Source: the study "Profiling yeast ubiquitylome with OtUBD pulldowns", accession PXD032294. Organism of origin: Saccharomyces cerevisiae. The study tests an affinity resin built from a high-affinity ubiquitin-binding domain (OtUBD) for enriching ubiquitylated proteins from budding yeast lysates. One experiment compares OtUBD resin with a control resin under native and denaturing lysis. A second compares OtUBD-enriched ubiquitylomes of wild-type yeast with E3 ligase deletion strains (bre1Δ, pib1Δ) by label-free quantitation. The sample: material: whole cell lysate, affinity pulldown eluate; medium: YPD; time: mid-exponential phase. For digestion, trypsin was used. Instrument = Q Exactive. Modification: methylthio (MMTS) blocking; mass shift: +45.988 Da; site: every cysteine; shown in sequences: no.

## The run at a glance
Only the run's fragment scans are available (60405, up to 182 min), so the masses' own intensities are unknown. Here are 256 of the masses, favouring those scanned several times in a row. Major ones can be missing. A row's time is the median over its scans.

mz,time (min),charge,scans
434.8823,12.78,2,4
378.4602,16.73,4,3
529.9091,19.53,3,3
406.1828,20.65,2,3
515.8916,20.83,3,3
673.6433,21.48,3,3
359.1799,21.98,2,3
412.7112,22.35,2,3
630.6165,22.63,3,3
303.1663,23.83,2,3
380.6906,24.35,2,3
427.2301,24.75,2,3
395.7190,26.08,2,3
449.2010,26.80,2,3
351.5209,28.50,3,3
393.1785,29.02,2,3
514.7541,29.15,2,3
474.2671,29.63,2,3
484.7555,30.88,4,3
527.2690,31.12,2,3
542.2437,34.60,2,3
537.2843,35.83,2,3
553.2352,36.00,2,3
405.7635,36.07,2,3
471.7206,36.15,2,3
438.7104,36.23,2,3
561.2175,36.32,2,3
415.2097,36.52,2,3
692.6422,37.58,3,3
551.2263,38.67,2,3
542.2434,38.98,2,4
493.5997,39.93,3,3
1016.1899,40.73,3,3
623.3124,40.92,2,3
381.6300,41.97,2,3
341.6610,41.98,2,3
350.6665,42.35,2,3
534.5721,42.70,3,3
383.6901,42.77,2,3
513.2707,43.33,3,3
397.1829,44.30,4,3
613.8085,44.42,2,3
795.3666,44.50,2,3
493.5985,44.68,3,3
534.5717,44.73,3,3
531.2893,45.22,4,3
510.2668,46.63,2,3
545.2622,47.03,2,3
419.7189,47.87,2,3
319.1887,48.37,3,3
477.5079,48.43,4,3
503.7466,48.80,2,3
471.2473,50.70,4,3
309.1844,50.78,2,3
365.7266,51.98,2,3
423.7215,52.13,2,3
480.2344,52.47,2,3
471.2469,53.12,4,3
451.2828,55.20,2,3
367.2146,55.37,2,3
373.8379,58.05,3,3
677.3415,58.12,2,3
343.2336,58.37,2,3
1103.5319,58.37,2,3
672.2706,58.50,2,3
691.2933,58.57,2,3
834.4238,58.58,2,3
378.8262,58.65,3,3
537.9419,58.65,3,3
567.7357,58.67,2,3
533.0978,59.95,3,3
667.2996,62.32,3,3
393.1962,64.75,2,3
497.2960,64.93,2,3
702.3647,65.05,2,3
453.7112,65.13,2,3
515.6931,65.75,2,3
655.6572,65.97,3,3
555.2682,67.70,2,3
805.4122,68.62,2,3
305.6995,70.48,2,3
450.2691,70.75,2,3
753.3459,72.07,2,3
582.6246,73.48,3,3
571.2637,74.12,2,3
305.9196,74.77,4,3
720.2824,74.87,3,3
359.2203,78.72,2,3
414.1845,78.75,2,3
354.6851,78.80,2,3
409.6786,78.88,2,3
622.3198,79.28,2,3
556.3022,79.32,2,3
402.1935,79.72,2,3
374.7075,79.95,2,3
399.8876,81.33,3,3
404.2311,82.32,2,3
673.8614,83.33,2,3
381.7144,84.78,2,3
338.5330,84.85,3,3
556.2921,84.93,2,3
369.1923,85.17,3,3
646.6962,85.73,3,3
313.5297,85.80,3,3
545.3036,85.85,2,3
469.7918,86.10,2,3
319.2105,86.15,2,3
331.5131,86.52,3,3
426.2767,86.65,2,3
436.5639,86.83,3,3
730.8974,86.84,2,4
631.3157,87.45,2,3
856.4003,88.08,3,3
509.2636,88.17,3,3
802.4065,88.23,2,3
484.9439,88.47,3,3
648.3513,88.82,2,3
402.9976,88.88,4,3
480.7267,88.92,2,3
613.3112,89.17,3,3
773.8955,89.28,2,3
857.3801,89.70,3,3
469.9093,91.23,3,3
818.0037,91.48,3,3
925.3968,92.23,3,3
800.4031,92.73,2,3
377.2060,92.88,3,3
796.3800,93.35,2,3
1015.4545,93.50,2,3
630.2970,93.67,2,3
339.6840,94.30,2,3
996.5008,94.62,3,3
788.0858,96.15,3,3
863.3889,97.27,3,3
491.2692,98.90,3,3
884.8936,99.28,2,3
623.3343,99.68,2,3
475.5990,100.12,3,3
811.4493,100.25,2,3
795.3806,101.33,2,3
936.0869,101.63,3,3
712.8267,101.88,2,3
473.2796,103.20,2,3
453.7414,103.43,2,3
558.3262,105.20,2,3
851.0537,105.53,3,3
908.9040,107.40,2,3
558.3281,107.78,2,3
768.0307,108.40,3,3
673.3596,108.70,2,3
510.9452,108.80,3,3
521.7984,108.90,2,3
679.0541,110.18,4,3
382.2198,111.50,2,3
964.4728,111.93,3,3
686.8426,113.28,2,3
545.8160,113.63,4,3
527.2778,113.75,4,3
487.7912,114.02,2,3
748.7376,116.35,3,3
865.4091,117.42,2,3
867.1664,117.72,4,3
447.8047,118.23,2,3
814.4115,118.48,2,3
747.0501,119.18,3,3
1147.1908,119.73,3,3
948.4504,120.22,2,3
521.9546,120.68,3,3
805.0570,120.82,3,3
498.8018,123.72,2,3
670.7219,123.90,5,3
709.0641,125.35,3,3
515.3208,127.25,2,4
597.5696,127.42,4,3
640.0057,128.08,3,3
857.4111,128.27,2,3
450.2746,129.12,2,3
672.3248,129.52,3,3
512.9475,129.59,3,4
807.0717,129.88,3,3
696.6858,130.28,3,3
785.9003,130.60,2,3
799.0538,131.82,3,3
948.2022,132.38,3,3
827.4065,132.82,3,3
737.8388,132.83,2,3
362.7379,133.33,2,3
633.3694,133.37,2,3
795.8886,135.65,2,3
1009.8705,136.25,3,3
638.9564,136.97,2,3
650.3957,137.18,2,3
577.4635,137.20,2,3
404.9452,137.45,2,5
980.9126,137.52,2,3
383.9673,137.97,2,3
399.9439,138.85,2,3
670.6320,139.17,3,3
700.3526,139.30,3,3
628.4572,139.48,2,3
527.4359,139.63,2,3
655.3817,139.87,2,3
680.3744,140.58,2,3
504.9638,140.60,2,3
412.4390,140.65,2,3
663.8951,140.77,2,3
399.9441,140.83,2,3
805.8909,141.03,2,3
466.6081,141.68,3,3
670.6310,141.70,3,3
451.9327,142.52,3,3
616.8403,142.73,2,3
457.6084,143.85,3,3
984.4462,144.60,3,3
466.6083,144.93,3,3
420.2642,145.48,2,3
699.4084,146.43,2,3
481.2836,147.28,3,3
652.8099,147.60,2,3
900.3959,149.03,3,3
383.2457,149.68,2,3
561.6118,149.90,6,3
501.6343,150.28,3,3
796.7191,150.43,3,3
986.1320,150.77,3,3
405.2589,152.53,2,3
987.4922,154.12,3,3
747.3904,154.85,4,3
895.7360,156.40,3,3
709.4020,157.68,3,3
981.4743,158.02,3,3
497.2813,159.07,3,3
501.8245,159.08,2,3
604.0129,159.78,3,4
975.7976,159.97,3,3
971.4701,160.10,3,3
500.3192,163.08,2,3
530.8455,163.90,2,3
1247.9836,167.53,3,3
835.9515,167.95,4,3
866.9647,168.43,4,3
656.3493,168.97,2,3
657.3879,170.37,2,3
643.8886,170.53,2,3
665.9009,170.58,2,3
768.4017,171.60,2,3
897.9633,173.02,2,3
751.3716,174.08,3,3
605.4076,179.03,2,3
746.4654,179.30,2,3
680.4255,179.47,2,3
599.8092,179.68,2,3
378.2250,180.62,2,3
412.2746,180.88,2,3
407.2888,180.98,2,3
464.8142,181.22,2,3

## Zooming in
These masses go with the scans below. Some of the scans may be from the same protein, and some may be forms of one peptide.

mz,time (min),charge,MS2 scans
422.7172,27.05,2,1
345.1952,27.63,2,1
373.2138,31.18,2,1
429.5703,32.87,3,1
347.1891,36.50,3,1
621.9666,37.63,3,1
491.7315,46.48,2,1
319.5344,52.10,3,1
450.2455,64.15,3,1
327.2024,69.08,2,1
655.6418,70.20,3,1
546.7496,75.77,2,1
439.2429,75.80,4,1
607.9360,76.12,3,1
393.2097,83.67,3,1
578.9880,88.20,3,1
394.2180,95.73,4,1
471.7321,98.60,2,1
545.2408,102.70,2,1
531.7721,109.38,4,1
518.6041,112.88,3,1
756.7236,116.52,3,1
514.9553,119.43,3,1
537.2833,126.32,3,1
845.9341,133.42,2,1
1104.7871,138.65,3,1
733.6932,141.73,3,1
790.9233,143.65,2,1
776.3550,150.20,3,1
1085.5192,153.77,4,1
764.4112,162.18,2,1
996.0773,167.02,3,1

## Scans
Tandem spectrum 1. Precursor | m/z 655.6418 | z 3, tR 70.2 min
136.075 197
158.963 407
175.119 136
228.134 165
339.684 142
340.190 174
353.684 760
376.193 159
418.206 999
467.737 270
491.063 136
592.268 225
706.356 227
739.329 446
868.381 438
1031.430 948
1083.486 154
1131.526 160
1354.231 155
Peak assignments:
175.119,y1 +R
376.193,y3 +NS
592.268,y5 +TD
739.329,y6 +F
868.381,y7 +E
1031.430,y8 +Y
706.356,b6
353.684,b6++
418.206,b7++ +E
467.737,b8++ +V
136.075,imm. Y
Candidate: LRDSPHEVYEFTDNSR (confidence 99%)
Source protein: RHO1 GDP-GTP exchange protein 2 (ROM2, P51862)

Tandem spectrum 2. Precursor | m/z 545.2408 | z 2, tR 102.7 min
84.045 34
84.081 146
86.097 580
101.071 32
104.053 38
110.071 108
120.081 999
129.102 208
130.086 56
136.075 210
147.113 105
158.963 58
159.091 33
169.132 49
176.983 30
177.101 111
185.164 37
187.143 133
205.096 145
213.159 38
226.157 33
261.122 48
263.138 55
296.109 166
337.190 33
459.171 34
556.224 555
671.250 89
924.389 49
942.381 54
Peak assignments:
147.113,y1 +K
296.109,y2 +C
459.171,y3 +Y
556.224,y4 +P
671.250,y5 +D
205.096,b2 +FG
129.102,y1-H2O
130.086,y1-NH3
924.389,y8-H2O
177.101,a2
261.122,internal PY
84.081,imm. K-NH3
86.097,imm. L/I
120.081,imm. F
136.075,imm. Y
Candidate: FGTIDPYCK (confidence 99%)
Source protein: Tricalbin-1 (TCB1, Q12466)

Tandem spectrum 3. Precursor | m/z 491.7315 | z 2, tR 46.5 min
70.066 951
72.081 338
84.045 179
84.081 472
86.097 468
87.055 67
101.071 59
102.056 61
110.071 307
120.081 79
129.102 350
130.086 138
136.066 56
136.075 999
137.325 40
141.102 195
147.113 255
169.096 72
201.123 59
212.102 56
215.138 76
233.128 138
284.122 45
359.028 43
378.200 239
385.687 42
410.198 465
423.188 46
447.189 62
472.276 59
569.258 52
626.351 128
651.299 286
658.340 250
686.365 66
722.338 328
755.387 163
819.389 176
Peak assignments:
147.113,y1 +K
423.188,y3 +M[Oxidation]E
651.299,y5 +DI
722.338,y6 +A
819.389,y7 +P
410.198,y7++
447.189,b4
129.102,y1-H2O
130.086,y1-NH3
472.276,y4-CH4SO
658.340,y6-CH4SO
755.387,y7-CH4SO
378.200,y7-CH4SO++
233.128,a2
141.102,internal PA-CO
169.096,internal PA
284.122,internal PAD
70.066,imm. P
84.045,imm. E-H2O
84.081,imm. K-NH3
86.097,imm. L/I
102.056,imm. E
136.075,imm. Y
Candidate: YPADIM[Oxidation]EK (confidence 99%)
Source protein: Importin subunit beta-3 (PSE1, P32337)

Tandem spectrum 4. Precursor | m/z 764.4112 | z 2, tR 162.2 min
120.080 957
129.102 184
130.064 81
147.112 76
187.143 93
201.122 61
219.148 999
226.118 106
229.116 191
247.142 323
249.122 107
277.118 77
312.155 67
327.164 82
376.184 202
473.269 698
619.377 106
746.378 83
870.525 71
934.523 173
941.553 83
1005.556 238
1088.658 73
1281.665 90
Peak assignments:
147.112,y1 +K
619.377,y5
934.523,y8 +DTV
1005.556,y9 +A
1281.665,y11 +EF
247.142,b2 +FV
376.184,b3 +E
129.102,y1-H2O
870.525,y8-CH4SO
941.553,y9-CH4SO
219.148,a2
201.122,internal TV
229.116,internal VE
249.122,internal EF-CO
277.118,internal EF
120.080,imm. F
Candidate: FVEFADTVLM[Oxidation]VLK (confidence 99%)
Source protein: Fatty acid elongase 1 (ELO1, P39540)

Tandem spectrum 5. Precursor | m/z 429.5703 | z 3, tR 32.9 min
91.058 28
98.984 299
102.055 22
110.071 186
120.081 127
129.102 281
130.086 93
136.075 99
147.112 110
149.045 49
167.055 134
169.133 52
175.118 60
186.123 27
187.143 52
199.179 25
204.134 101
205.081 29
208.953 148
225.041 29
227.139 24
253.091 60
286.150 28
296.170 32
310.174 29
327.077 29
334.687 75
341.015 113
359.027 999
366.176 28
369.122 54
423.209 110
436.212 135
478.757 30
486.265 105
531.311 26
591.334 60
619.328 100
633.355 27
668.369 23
Peak assignments:
147.112,y1 +K
204.134,y2 +G
531.311,y5 +DIV
668.369,y6 +H
334.687,y6++
286.150,b2 +ER
423.209,b3 +H
619.328,b5 +PV
436.212,b7++ +HD
129.102,y1-H2O
130.086,y1-NH3
186.123,y2-H2O
102.055,a1
591.334,a5
366.176,internal HDI
110.071,imm. H
Candidate: ERHPVHDIVGK (confidence 99%)
Source protein: Uncharacterized protein TRE1 (TRE1, Q08919)

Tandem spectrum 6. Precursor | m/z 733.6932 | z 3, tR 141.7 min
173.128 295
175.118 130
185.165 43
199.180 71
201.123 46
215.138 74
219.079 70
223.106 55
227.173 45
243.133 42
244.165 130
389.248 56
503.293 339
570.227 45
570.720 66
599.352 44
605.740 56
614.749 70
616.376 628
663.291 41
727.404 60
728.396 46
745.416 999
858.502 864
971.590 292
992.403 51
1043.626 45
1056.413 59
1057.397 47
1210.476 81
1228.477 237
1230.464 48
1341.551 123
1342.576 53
Peak assignments:
175.118,y1 +R
389.248,y3 +TL
503.293,y4 +N
616.376,y5 +L
745.416,y6 +E
858.502,y7 +L
971.590,y8 +L
219.079,b2 +AM[Oxidation]
1056.413,b9
1228.477,b11 +TA
614.749,b11++
1341.551,b12 +L
599.352,y5-NH3
727.404,y6-H2O
728.396,y6-NH3
992.403,b9-CH4SO
570.227,b10-H2O++
570.720,b10-NH3++
1210.476,b11-H2O
605.740,b11-H2O++
199.180,internal LL-CO
215.138,internal TL
227.173,internal LL
243.133,internal LE
Candidate: AM[Oxidation]ENNHDLDTALLELNTLR (confidence 99%)
Source protein: Translation initiation factor eIF2B subunit epsilon (GCD6, P32501)

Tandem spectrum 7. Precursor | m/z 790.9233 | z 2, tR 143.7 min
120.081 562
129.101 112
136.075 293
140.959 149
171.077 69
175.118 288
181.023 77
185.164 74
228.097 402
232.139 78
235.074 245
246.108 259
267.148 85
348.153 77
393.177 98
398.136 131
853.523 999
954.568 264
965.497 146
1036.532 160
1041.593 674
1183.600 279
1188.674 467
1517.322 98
Peak assignments:
175.118,y1 +R
853.523,y7
954.568,y8 +T
1041.593,y9 +S
1188.674,y10 +F
246.108,b3 +SSA
393.177,b4 +F
228.097,b3-H2O
120.081,imm. F
Candidate: SSAFFSTPIQLVQR (confidence 90%)
Source protein: RHO1 GDP-GTP exchange protein 2 (ROM2, P51862)

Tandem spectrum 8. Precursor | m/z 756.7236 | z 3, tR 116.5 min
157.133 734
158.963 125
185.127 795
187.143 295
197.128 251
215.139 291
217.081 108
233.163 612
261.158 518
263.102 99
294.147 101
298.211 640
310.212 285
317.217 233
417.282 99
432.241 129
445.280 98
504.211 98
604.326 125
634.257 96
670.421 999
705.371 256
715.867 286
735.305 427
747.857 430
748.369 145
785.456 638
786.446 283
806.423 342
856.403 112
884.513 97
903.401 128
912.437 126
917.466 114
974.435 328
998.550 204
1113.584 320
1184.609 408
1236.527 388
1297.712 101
Peak assignments:
294.147,y2 +M[Oxidation]K
747.857,y12++
912.437,y15++ +ISE
185.127,b2 +AI
298.211,b3 +I
445.280,b4 +F
715.867,y12-CH4SO++
157.133,a2
417.282,a4
Candidate: AIIFISEPYQDNKDVIQM[Oxidation]K (confidence 90%)
Source protein: Uncharacterized protein TRE1 (TRE1, Q08919)

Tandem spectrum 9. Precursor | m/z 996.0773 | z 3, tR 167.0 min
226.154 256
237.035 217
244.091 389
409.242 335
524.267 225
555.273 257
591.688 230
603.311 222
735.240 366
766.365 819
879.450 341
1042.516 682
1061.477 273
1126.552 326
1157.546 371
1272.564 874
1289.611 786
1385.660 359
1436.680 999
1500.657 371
Peak assignments:
409.242,y3 +YVK
524.267,y4 +D
766.365,y6 +NQ
879.450,y7 +L
1042.516,y8 +Y
1157.546,y9 +D
1272.564,y10 +D
1385.660,y11 +I
735.240,b7
237.035,a2
244.091,internal QD
555.273,internal PTLQD
Candidate: DCEGGNLCYPTLQDIDDYLNQDYVK (confidence 90%)
Source protein: Carboxypeptidase Y (PRC1, P00729)

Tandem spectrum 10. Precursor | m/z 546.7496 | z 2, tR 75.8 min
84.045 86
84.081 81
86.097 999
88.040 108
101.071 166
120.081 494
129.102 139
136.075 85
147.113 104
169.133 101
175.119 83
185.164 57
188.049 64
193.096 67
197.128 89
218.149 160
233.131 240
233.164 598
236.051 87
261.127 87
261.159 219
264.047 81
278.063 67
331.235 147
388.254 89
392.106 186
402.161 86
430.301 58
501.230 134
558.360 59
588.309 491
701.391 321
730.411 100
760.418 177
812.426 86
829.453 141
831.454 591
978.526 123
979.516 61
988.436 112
Peak assignments:
175.119,y1 +R
588.309,y5
701.391,y6 +I
829.453,y7 +Q
264.047,b2 +NC
392.106,b3 +Q
812.426,y7-NH3
236.051,a2
84.045,imm. E-H2O
86.097,imm. L/I
101.071,imm. Q
Candidate: NCQIGENIR (confidence 99%)
Source protein: Translation initiation factor eIF2B subunit epsilon (GCD6, P32501)

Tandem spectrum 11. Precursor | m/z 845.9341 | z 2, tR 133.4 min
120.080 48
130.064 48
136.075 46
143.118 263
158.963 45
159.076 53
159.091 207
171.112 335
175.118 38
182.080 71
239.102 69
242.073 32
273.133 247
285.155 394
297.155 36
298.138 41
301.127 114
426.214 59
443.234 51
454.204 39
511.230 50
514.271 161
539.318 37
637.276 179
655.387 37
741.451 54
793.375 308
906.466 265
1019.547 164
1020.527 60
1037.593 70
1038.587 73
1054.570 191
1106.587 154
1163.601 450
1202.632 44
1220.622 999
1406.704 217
Peak assignments:
182.080,y1 +Y
239.102,y2 +G
637.276,y6
793.375,y7 +R
906.466,y8 +I
1019.547,y9 +L
1106.587,y10 +S
1163.601,y11 +G
1220.622,y12 +G
1406.704,y13 +W
171.112,b2 +GL
285.155,b3 +N
1054.570,b10
454.204,b4-NH3
511.230,b5-NH3
143.118,a2
159.076,internal TG
273.133,internal NW-CO
298.138,internal PEA
301.127,internal NW
136.075,imm. Y
159.091,imm. W
Candidate: GLNWGGSLIRPEATGY (confidence 99%)
Source protein: NADP-specific glutamate dehydrogenase 1 (GDH1, P07262)

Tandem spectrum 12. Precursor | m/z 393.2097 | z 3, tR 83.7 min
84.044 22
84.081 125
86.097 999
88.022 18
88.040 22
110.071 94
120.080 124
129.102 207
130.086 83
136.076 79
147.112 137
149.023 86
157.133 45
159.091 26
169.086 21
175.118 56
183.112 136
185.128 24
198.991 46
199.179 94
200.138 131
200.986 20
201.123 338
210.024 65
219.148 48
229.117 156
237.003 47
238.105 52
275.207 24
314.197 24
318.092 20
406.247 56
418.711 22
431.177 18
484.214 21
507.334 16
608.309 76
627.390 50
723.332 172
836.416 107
Peak assignments:
147.112,y1 +K
275.207,y2 +K
406.247,y3 +M
608.309,y5 +SD
723.332,y6 +D
836.416,y7 +L
418.711,y7++
229.117,b2 +LD
129.102,y1-H2O
130.086,y1-NH3
201.123,a2
318.092,internal DSD
431.177,internal LDSD
84.081,imm. K-NH3
86.097,imm. L/I
88.040,imm. D
Candidate: LDLLDSDMKK (confidence 99%)
Source protein: Antiviral protein SKI8 (SKI8, Q02793)

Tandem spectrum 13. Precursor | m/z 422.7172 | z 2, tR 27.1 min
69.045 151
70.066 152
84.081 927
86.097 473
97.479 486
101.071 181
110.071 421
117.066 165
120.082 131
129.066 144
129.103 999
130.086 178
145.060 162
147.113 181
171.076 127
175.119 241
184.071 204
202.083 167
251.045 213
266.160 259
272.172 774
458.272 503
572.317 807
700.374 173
Peak assignments:
175.119,y1 +R
272.172,y2 +P
458.272,y4 +SV
572.317,y5 +N
700.374,y7 +GA
145.060,b2 +GS
202.083,b3 +G
184.071,b3-H2O
117.066,a2
101.071,internal GA-CO
129.066,internal GA
70.066,imm. P
Candidate: GSGANSVPR (confidence 99%)
Source protein: Ras-like protein 2 (RAS2, P01120)

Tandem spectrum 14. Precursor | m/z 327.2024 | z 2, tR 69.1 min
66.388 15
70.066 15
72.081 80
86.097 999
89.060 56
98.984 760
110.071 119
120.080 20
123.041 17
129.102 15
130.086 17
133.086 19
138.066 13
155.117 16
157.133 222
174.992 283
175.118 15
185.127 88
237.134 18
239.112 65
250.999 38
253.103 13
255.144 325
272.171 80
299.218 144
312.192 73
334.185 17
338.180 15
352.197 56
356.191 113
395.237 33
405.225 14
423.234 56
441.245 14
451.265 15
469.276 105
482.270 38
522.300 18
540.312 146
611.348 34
Peak assignments: none
Candidate: no peptide assigned

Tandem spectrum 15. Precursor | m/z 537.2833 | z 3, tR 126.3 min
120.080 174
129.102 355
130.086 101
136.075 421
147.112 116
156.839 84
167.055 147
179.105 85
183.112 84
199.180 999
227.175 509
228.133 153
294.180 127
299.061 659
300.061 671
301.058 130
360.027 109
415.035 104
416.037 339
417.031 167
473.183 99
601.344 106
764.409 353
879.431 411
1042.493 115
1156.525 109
Peak assignments:
147.112,y1 +K
294.180,y2 +F
601.344,y5 +GHL
764.409,y6 +Y
879.431,y7 +D
1042.493,y8 +Y
1156.525,y9 +N
227.175,b2 +IL
129.102,y1-H2O
130.086,y1-NH3
199.180,a2
228.133,internal LN
120.080,imm. F
136.075,imm. Y
Candidate: ILLNNYDYGHLFK (confidence 99%)
Source protein: Autophagy-related protein 19 (ATG19, P35193)

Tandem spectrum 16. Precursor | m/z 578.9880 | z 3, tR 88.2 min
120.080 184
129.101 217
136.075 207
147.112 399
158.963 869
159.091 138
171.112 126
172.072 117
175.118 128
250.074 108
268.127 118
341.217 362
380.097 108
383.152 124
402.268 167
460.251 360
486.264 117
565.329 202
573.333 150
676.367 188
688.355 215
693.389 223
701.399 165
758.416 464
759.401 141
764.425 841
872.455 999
Peak assignments:
147.112,y1 +K
402.268,y4 +AAL
565.329,y5 +Y
693.389,y6 +Q
764.425,y7 +A
758.416,b8
872.455,b9 +N
486.264,b10++ +V
129.101,y1-H2O
676.367,y6-NH3
120.080,b2-NH3++
171.112,internal VA
172.072,internal GN
136.075,imm. Y
Candidate: RVTISGSGNVAQYAALK (confidence 99%)
Source protein: NADP-specific glutamate dehydrogenase 1 (GDH1, P07262) (or a close relative)

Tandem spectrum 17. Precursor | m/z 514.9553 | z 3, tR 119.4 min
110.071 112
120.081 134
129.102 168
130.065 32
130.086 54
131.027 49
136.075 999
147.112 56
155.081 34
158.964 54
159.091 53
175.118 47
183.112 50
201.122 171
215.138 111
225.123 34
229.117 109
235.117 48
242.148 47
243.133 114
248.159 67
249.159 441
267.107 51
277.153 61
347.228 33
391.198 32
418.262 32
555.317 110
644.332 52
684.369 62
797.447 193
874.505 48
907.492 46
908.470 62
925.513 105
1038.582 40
Peak assignments:
147.112,y1 +K
248.159,y2 +T
347.228,y3 +V
418.262,y4 +A
555.317,y5 +H
684.369,y6 +E
797.447,y7 +L
925.513,y8 +Q
1038.582,y9 +I
277.153,b2 +YL
129.102,y1-H2O
130.086,y1-NH3
201.122,y4-NH3++
907.492,y8-H2O
908.470,y8-NH3
249.159,a2
215.138,internal LE-CO
225.123,internal LE-H2O
229.117,internal EV
242.148,internal IQ
243.133,internal LE
267.107,internal EH
110.071,imm. H
136.075,imm. Y
Candidate: YLEVIQLEHAVTK (confidence 99%)
Source protein: Ribonuclease 3 (RNT1, Q02555)

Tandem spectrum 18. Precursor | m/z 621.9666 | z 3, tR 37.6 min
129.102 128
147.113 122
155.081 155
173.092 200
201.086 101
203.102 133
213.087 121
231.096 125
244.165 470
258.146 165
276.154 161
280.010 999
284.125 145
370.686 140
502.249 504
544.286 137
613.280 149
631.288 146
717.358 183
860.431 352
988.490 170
Peak assignments:
147.113,y1 +K
276.154,y2 +E
203.102,y3++ +E
502.249,y4 +P
631.288,y5 +E
860.431,y7 +TK
988.490,y8 +Q
544.286,y9++ +V
717.358,y13++
201.086,b2 +EA
129.102,y1-H2O
258.146,y2-H2O
613.280,y5-H2O
284.125,b3-H2O
173.092,a2
213.087,internal TE-H2O
231.096,internal TE
Candidate: EATETSSAVQTKEPEEK (confidence 99%)
Source protein: Eisosome protein 1 (EIS1, Q05050)

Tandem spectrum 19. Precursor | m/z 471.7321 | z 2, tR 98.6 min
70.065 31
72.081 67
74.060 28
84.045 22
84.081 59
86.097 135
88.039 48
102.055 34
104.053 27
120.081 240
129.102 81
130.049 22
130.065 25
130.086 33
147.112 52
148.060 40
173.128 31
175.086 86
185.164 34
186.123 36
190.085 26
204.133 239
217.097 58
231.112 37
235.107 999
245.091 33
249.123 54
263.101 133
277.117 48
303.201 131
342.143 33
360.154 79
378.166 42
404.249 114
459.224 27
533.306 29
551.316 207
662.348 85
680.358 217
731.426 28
Peak assignments:
147.112,y1 +K
204.133,y2 +G
303.201,y3 +V
404.249,y4 +T
551.316,y5 +F
680.358,y6 +E
263.101,b2 +DF
129.102,y1-H2O
130.086,y1-NH3
186.123,y2-H2O
533.306,y5-H2O
662.348,y6-H2O
245.091,b2-H2O
88.039,a1
235.107,a2
231.112,internal FT-H2O
249.123,internal FT
277.117,internal FE
360.154,internal EFT-H2O
378.166,internal EFT
72.081,imm. V
74.060,imm. T
84.045,imm. E-H2O
84.081,imm. K-NH3
102.055,imm. E
120.081,imm. F
Candidate: DFEFTVGK (confidence 99%)
Source protein: Fatty acid elongase 1 (ELO1, P39540)

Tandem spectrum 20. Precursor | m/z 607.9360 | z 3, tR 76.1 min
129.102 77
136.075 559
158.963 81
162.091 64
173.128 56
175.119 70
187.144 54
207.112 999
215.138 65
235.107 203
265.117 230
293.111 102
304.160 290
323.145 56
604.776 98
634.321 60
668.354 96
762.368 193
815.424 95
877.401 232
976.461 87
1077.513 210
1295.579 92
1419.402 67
Peak assignments:
175.119,y1 +R
304.160,y2 +E
634.321,y5 +SKD
762.368,y6 +Q
877.401,y7 +D
976.461,y8 +V
1077.513,y9 +T
604.776,y10++ +M
1295.579,y11 +S
235.107,b2 +SF
207.112,a2
265.117,internal YE-CO
293.111,internal YE
136.075,imm. Y
Candidate: SFYESMTVDQSKDER (confidence 99%)
Source protein: Glutathione transferase 3 (GTT3, P39996)

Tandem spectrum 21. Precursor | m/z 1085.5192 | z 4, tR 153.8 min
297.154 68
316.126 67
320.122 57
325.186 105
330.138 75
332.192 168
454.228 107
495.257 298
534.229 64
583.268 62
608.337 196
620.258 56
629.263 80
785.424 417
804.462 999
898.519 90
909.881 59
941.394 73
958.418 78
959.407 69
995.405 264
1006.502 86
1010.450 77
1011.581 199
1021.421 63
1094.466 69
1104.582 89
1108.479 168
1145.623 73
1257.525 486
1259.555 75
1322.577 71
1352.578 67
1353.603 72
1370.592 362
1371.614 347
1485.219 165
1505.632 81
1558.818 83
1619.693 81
Peak assignments:
332.192,y3 +ANK
495.257,y4 +Y
608.337,y5 +I
804.462,y7 +PV
1145.623,y10 +NNI
297.154,b5++
1257.525,b11
629.263,b11++
1370.592,b12 +I
620.258,b11-H2O++
1352.578,b12-H2O
1353.603,b12-NH3
320.122,internal GFD
325.186,internal PLN
454.228,internal PLNE
583.268,internal PLNEE
Candidate: VYSKDDTEGFDIPLNEENFNPMSHNGQLNNIPVIYANK as its M+2 isotope (confidence 30%); alternatively VYSKDDTEGFDIPLNEENFNPMSHN[Deamidated]GQLNNIPVIYANK as its M+1 isotope (confidence 25%)
Deamidation and a 13C precursor both add about 1 Da.
Source protein: Uncharacterized protein TRE1 (TRE1, Q08919), if the peptide is right

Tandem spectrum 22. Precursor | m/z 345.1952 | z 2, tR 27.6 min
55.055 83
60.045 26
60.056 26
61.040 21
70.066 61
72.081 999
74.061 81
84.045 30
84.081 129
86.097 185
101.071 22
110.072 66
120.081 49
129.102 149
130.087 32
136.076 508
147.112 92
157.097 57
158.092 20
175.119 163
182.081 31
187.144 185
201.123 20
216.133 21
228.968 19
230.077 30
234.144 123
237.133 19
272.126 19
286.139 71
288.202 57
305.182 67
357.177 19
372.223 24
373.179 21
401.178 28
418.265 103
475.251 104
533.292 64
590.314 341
Peak assignments:
147.112,y1 +K
234.144,y2 +S
305.182,y3 +A
418.265,y4 +I
533.292,y5 +D
590.314,y6 +G
157.097,b2 +VG
272.126,b3 +D
130.087,y1-NH3
216.133,y2-H2O
201.123,y4-NH3++
129.102,a2
286.139,internal GDI
357.177,internal GDIA
60.045,imm. S
72.081,imm. V
84.081,imm. K-NH3
86.097,imm. L/I
Candidate: VGDIASK (confidence 99%)
Source protein: Tricalbin-1 (TCB1, Q12466)

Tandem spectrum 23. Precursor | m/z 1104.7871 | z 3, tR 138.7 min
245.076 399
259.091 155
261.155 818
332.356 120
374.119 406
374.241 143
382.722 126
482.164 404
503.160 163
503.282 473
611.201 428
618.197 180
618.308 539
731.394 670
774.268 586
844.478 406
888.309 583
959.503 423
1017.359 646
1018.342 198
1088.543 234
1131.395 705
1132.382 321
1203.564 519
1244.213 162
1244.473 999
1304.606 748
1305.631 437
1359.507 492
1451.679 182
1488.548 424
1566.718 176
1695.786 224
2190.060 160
Peak assignments:
261.155,y2 +NK
374.241,y3 +I
503.282,y4 +E
618.308,y5 +D
731.394,y6 +L
844.478,y7 +L
959.503,y8 +D
1088.543,y9 +E
1203.564,y10 +D
1304.606,y11 +T
1451.679,y12 +F
1566.718,y13 +D
482.164,b5
611.201,b6 +E
774.268,b7 +Y
888.309,b8 +N
1017.359,b9 +E
1131.395,b10 +N
1244.473,b11 +I
1359.507,b12 +D
1488.548,b13 +E
245.076,internal DE
259.091,internal EE
374.119,internal DEE
503.160,internal DEEE
Candidate: HGDGDEYNENIDEEEDFTDEDLLDEINK (confidence 99%)
Source protein: Importin subunit beta-3 (PSE1, P32337)

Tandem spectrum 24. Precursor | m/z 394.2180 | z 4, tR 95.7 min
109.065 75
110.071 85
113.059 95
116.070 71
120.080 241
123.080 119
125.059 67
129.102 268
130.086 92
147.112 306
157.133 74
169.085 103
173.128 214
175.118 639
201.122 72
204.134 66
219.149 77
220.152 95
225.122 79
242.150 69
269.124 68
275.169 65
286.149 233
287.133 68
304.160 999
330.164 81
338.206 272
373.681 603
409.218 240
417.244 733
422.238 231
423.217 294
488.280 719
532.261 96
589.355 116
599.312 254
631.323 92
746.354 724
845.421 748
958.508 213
Peak assignments:
175.118,y1 +R
304.160,y2 +E
417.244,y3 +I
488.280,y4 +A
532.261,b5
631.323,b6 +V
746.354,b7 +D
373.681,b7++
845.421,b8 +V
423.217,b8++
958.508,b9 +L
286.149,y2-H2O
287.133,y2-NH3
599.312,y5-NH3
242.150,internal LQ
110.071,imm. H
Candidate: SGLHHVDVLQAIER (confidence 99%)
Source protein: Antiviral protein SKI8 (SKI8, Q02793)

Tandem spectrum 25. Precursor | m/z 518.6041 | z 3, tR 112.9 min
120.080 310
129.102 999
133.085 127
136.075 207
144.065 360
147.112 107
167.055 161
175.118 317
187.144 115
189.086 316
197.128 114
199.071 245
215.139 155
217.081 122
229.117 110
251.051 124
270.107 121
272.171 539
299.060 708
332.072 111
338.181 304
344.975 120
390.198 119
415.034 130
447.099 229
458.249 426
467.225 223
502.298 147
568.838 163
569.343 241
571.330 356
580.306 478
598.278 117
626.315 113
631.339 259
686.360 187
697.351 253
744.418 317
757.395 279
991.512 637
Peak assignments:
175.118,y1 +R
338.181,y2 +Y
467.225,y3 +E
580.306,y4 +L
991.512,y8
217.081,b2 +DT
199.071,b2-H2O
270.107,b3-H2O
189.086,a2
120.080,imm. F
136.075,imm. Y
Candidate: DTAFKPSNILEYR (confidence 99%)
Source protein: Protein transport protein SEC39 (SEC39, Q12745)

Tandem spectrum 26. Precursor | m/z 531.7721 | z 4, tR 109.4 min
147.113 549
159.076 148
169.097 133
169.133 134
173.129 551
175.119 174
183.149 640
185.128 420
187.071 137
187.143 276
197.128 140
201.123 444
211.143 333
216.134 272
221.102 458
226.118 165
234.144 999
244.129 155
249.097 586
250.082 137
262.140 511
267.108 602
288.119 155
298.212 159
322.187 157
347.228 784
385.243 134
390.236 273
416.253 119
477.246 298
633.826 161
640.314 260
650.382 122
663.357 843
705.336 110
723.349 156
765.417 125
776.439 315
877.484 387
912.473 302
Peak assignments:
147.113,y1 +K
262.140,y2 +D
390.236,y3 +K
650.382,y5 +FI
765.417,y6 +D
912.473,y7 +F
267.108,b2 +EH
477.246,b4 +PI
640.314,b5 +Y
244.129,y2-H2O
633.826,y10-H2O++
249.097,b2-H2O
723.349,b6-H2O
Candidate: EHPIYTVEDKFDFIKDK (confidence 99%)
Source protein: Uncharacterized protein TRE1 (TRE1, Q08919)

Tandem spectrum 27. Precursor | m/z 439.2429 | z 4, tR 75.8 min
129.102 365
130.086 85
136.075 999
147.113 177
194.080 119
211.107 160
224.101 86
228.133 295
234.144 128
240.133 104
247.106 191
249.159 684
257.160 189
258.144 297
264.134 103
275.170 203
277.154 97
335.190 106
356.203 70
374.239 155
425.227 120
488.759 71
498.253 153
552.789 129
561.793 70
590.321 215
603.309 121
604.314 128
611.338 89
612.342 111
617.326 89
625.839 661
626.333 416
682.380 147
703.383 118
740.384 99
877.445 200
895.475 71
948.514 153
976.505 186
Peak assignments:
147.113,y1 +K
275.170,y2 +Q
374.239,y3 +V
612.342,y5 +TH
895.475,y7 +PW
590.321,y10++ +GAR
625.839,y11++ +A
682.380,y12++ +I
228.133,b2 +VQ
129.102,y1-H2O
130.086,y1-NH3
257.160,y2-H2O
258.144,y2-NH3
617.326,y11-NH3++
211.107,b2-NH3
249.159,internal YI-CO
277.154,internal YI
356.203,internal AGAR
136.075,imm. Y
Candidate: VQYIAGARPWTHVQK (confidence 99%)
Source protein: NADP-specific glutamate dehydrogenase 1 (GDH1, P07262)

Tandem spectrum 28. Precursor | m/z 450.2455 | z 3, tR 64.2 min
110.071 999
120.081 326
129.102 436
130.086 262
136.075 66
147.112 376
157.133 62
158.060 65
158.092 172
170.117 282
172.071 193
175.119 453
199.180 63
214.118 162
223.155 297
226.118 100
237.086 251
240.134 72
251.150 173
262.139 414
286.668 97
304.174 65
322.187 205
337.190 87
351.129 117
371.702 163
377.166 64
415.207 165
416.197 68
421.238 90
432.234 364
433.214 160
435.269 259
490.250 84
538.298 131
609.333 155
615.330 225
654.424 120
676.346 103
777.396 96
Peak assignments:
147.112,y1 +K
262.139,y2 +D
377.166,y3 +D
490.250,y4 +L
676.346,y6 +SV
777.396,y7 +T
251.150,b2 +HI
322.187,b3 +A
435.269,b4 +I
286.668,b5++ +H
337.190,b6++ +T
129.102,y1-H2O
130.086,y1-NH3
304.174,b3-H2O
371.702,b7-H2O++
421.238,b8-H2O++
223.155,a2
110.071,imm. H
Candidate: HIAIHTSVLDDK (confidence 99%)
Source protein: Importin subunit beta-3 (PSE1, P32337)

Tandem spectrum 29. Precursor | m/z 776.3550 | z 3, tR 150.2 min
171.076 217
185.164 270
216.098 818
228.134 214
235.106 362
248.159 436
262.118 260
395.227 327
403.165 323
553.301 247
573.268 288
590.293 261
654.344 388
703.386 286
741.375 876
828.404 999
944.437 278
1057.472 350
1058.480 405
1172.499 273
Peak assignments:
248.159,y2 +TK
395.227,y3 +F
553.301,y5 +SA
654.344,y6 +T
741.375,y7 +S
828.404,y8 +S
1057.472,y10 +ND
1172.499,y11 +D
216.098,b2 +TN
590.293,b5 +FNL
703.386,b6 +L
573.268,b5-NH3
228.134,internal NL
235.106,internal FS
262.118,internal NF
1058.480,y10 isotope
Candidate: TNFNLLDFSTDNDSSTSAFTK as its M+2 isotope (confidence 98%)
Source protein: Glutathione transferase 3 (GTT3, P39996)

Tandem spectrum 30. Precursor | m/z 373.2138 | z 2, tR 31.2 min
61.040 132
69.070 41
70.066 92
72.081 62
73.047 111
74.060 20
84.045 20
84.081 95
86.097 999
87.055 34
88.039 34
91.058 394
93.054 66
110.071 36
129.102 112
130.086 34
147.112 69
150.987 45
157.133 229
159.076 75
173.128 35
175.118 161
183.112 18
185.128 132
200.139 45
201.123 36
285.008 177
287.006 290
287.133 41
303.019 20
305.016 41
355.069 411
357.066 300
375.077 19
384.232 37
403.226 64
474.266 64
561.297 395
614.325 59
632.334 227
Peak assignments:
175.118,y1 +R
403.226,y3 +VE
474.266,y4 +A
561.297,y5 +S
632.334,y6 +A
185.128,b2 +IA
287.133,y2-NH3
614.325,y6-H2O
157.133,a2
159.076,internal AS
72.081,imm. V
84.045,imm. E-H2O
86.097,imm. L/I
Candidate: IASAVER (confidence 99%)
Source protein: Transcriptional regulator URE2 (URE2, P23202)

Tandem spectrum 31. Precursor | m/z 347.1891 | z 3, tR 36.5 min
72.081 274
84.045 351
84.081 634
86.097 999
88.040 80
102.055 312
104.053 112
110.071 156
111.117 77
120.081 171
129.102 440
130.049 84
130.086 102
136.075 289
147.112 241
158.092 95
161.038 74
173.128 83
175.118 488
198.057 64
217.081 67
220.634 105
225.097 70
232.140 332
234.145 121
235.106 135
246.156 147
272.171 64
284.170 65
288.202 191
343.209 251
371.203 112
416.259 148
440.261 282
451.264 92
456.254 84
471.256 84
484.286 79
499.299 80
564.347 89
Peak assignments:
175.118,y1 +R
246.156,y2 +A
343.209,y3 +P
440.261,y4 +P
220.634,y4++
471.256,b4
158.092,y1-NH3
84.045,imm. E-H2O
84.081,imm. K-NH3
86.097,imm. L/I
88.040,imm. D
102.055,imm. E
Candidate: NKDLEPPAR (confidence 98%)
Source protein: Importin subunit beta-3 (PSE1, P32337)

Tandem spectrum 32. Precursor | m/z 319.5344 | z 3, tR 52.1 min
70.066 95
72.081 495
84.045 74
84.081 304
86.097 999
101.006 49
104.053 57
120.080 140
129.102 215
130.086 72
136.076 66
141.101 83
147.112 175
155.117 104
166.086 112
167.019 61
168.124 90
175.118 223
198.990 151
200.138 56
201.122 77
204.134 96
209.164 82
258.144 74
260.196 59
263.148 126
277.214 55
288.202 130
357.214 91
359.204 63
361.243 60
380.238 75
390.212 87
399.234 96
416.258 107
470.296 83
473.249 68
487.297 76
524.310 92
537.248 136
Peak assignments:
175.118,y1 +R
288.202,y2 +I
416.258,y3 +Q
487.297,y4 +A
258.144,b2 +KE
357.214,b3 +V
470.296,b4 +L
399.234,y3-NH3
524.310,b5-NH3
72.081,imm. V
84.045,imm. E-H2O
84.081,imm. K-NH3
86.097,imm. L/I
Candidate: KEVLAQIR (confidence 99%)
Source protein: Importin subunit beta-3 (PSE1, P32337)

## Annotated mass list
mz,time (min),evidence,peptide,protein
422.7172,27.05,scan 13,GSGANSVPR,RAS2
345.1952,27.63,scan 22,VGDIASK,TCB1
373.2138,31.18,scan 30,IASAVER,URE2
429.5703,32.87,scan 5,ERHPVHDIVGK,TRE1
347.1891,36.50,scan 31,NKDLEPPAR,PSE1
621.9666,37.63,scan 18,EATETSSAVQTKEPEEK,EIS1
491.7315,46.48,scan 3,YPADIM[Oxidation]EK,PSE1
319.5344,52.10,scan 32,KEVLAQIR,PSE1
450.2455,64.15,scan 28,HIAIHTSVLDDK,PSE1
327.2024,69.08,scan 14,unassigned,-
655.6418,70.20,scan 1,LRDSPHEVYEFTDNSR,ROM2
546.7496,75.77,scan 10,NCQIGENIR,GCD6
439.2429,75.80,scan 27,VQYIAGARPWTHVQK,GDH1
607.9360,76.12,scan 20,SFYESMTVDQSKDER,GTT3
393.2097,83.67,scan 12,LDLLDSDMKK,SKI8
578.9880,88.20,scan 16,RVTISGSGNVAQYAALK,GDH1 (or a close relative)
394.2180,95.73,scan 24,SGLHHVDVLQAIER,SKI8
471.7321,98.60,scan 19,DFEFTVGK,ELO1
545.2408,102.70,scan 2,FGTIDPYCK,TCB1
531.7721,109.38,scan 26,EHPIYTVEDKFDFIKDK,TRE1
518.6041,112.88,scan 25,DTAFKPSNILEYR,SEC39
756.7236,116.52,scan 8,AIIFISEPYQDNKDVIQM[Oxidation]K,TRE1
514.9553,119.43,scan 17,YLEVIQLEHAVTK,RNT1
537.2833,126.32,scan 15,ILLNNYDYGHLFK,ATG19
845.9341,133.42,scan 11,GLNWGGSLIRPEATGY,GDH1
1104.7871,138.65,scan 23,HGDGDEYNENIDEEEDFTDEDLLDEINK,PSE1
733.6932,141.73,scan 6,AM[Oxidation]ENNHDLDTALLELNTLR,GCD6
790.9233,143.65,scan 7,SSAFFSTPIQLVQR,ROM2
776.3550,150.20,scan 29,TNFNLLDFSTDNDSSTSAFTK as its M+2 isotope,GTT3
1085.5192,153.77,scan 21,VYSKDDTEGFDIPLNEENFNPMSHNGQLNNIPVIYANK as its M+2 isotope (only a guess),"TRE1, if the peptide is right"
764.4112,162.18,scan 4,FVEFADTVLM[Oxidation]VLK,ELO1
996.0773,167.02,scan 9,DCEGGNLCYPTLQDIDDYLNQDYVK,PRC1

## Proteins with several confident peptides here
- Scans 1 and 7: 2 peptides of RHO1 GDP-GTP exchange protein 2 (ROM2, P51862). These scans cover residues 491-506 and 1074-1087 of its 1356 residues.
- Scans 2 and 22: 2 peptides of Tricalbin-1 (TCB1, Q12466). These scans cover residues 676-684 and 1130-1136 of its 1186 residues.
- Scans 3, 23, 28, 31 and 32: 5 peptides of Importin subunit beta-3 (PSE1, P32337). These scans cover residues 96-103, 274-282, 664-675, 813-840 and 1076-1083 of its 1089 residues.
- Scans 4 and 19: 2 peptides of Fatty acid elongase 1 (ELO1, P39540). These scans cover residues 49-56 and 152-164 of its 310 residues.
- Scans 5, 8 and 26: 3 peptides of Uncharacterized protein TRE1 (TRE1, Q08919). These scans cover residues 298-316, 400-410 and 570-586 of its 783 residues. Scan 21 may belong here too.
- Scans 6 and 10: 2 peptides of Translation initiation factor eIF2B subunit epsilon (GCD6, P32501). These scans cover residues 365-373 and 556-574 of its 712 residues.
- Scans 11, 16 and 27: 3 peptides of NADP-specific glutamate dehydrogenase 1 (GDH1, P07262). These scans cover residues 180-195, 219-235 and 292-306 of its 454 residues. 1 of the peptides could also come from a close relative.
- Scans 12 and 24: 2 peptides of Antiviral protein SKI8 (SKI8, Q02793). These scans cover residues 63-76 and 112-121 of its 397 residues.
- Scans 20 and 29: 2 peptides of Glutathione transferase 3 (GTT3, P39996). These scans cover residues 62-76 and 137-157 of its 337 residues.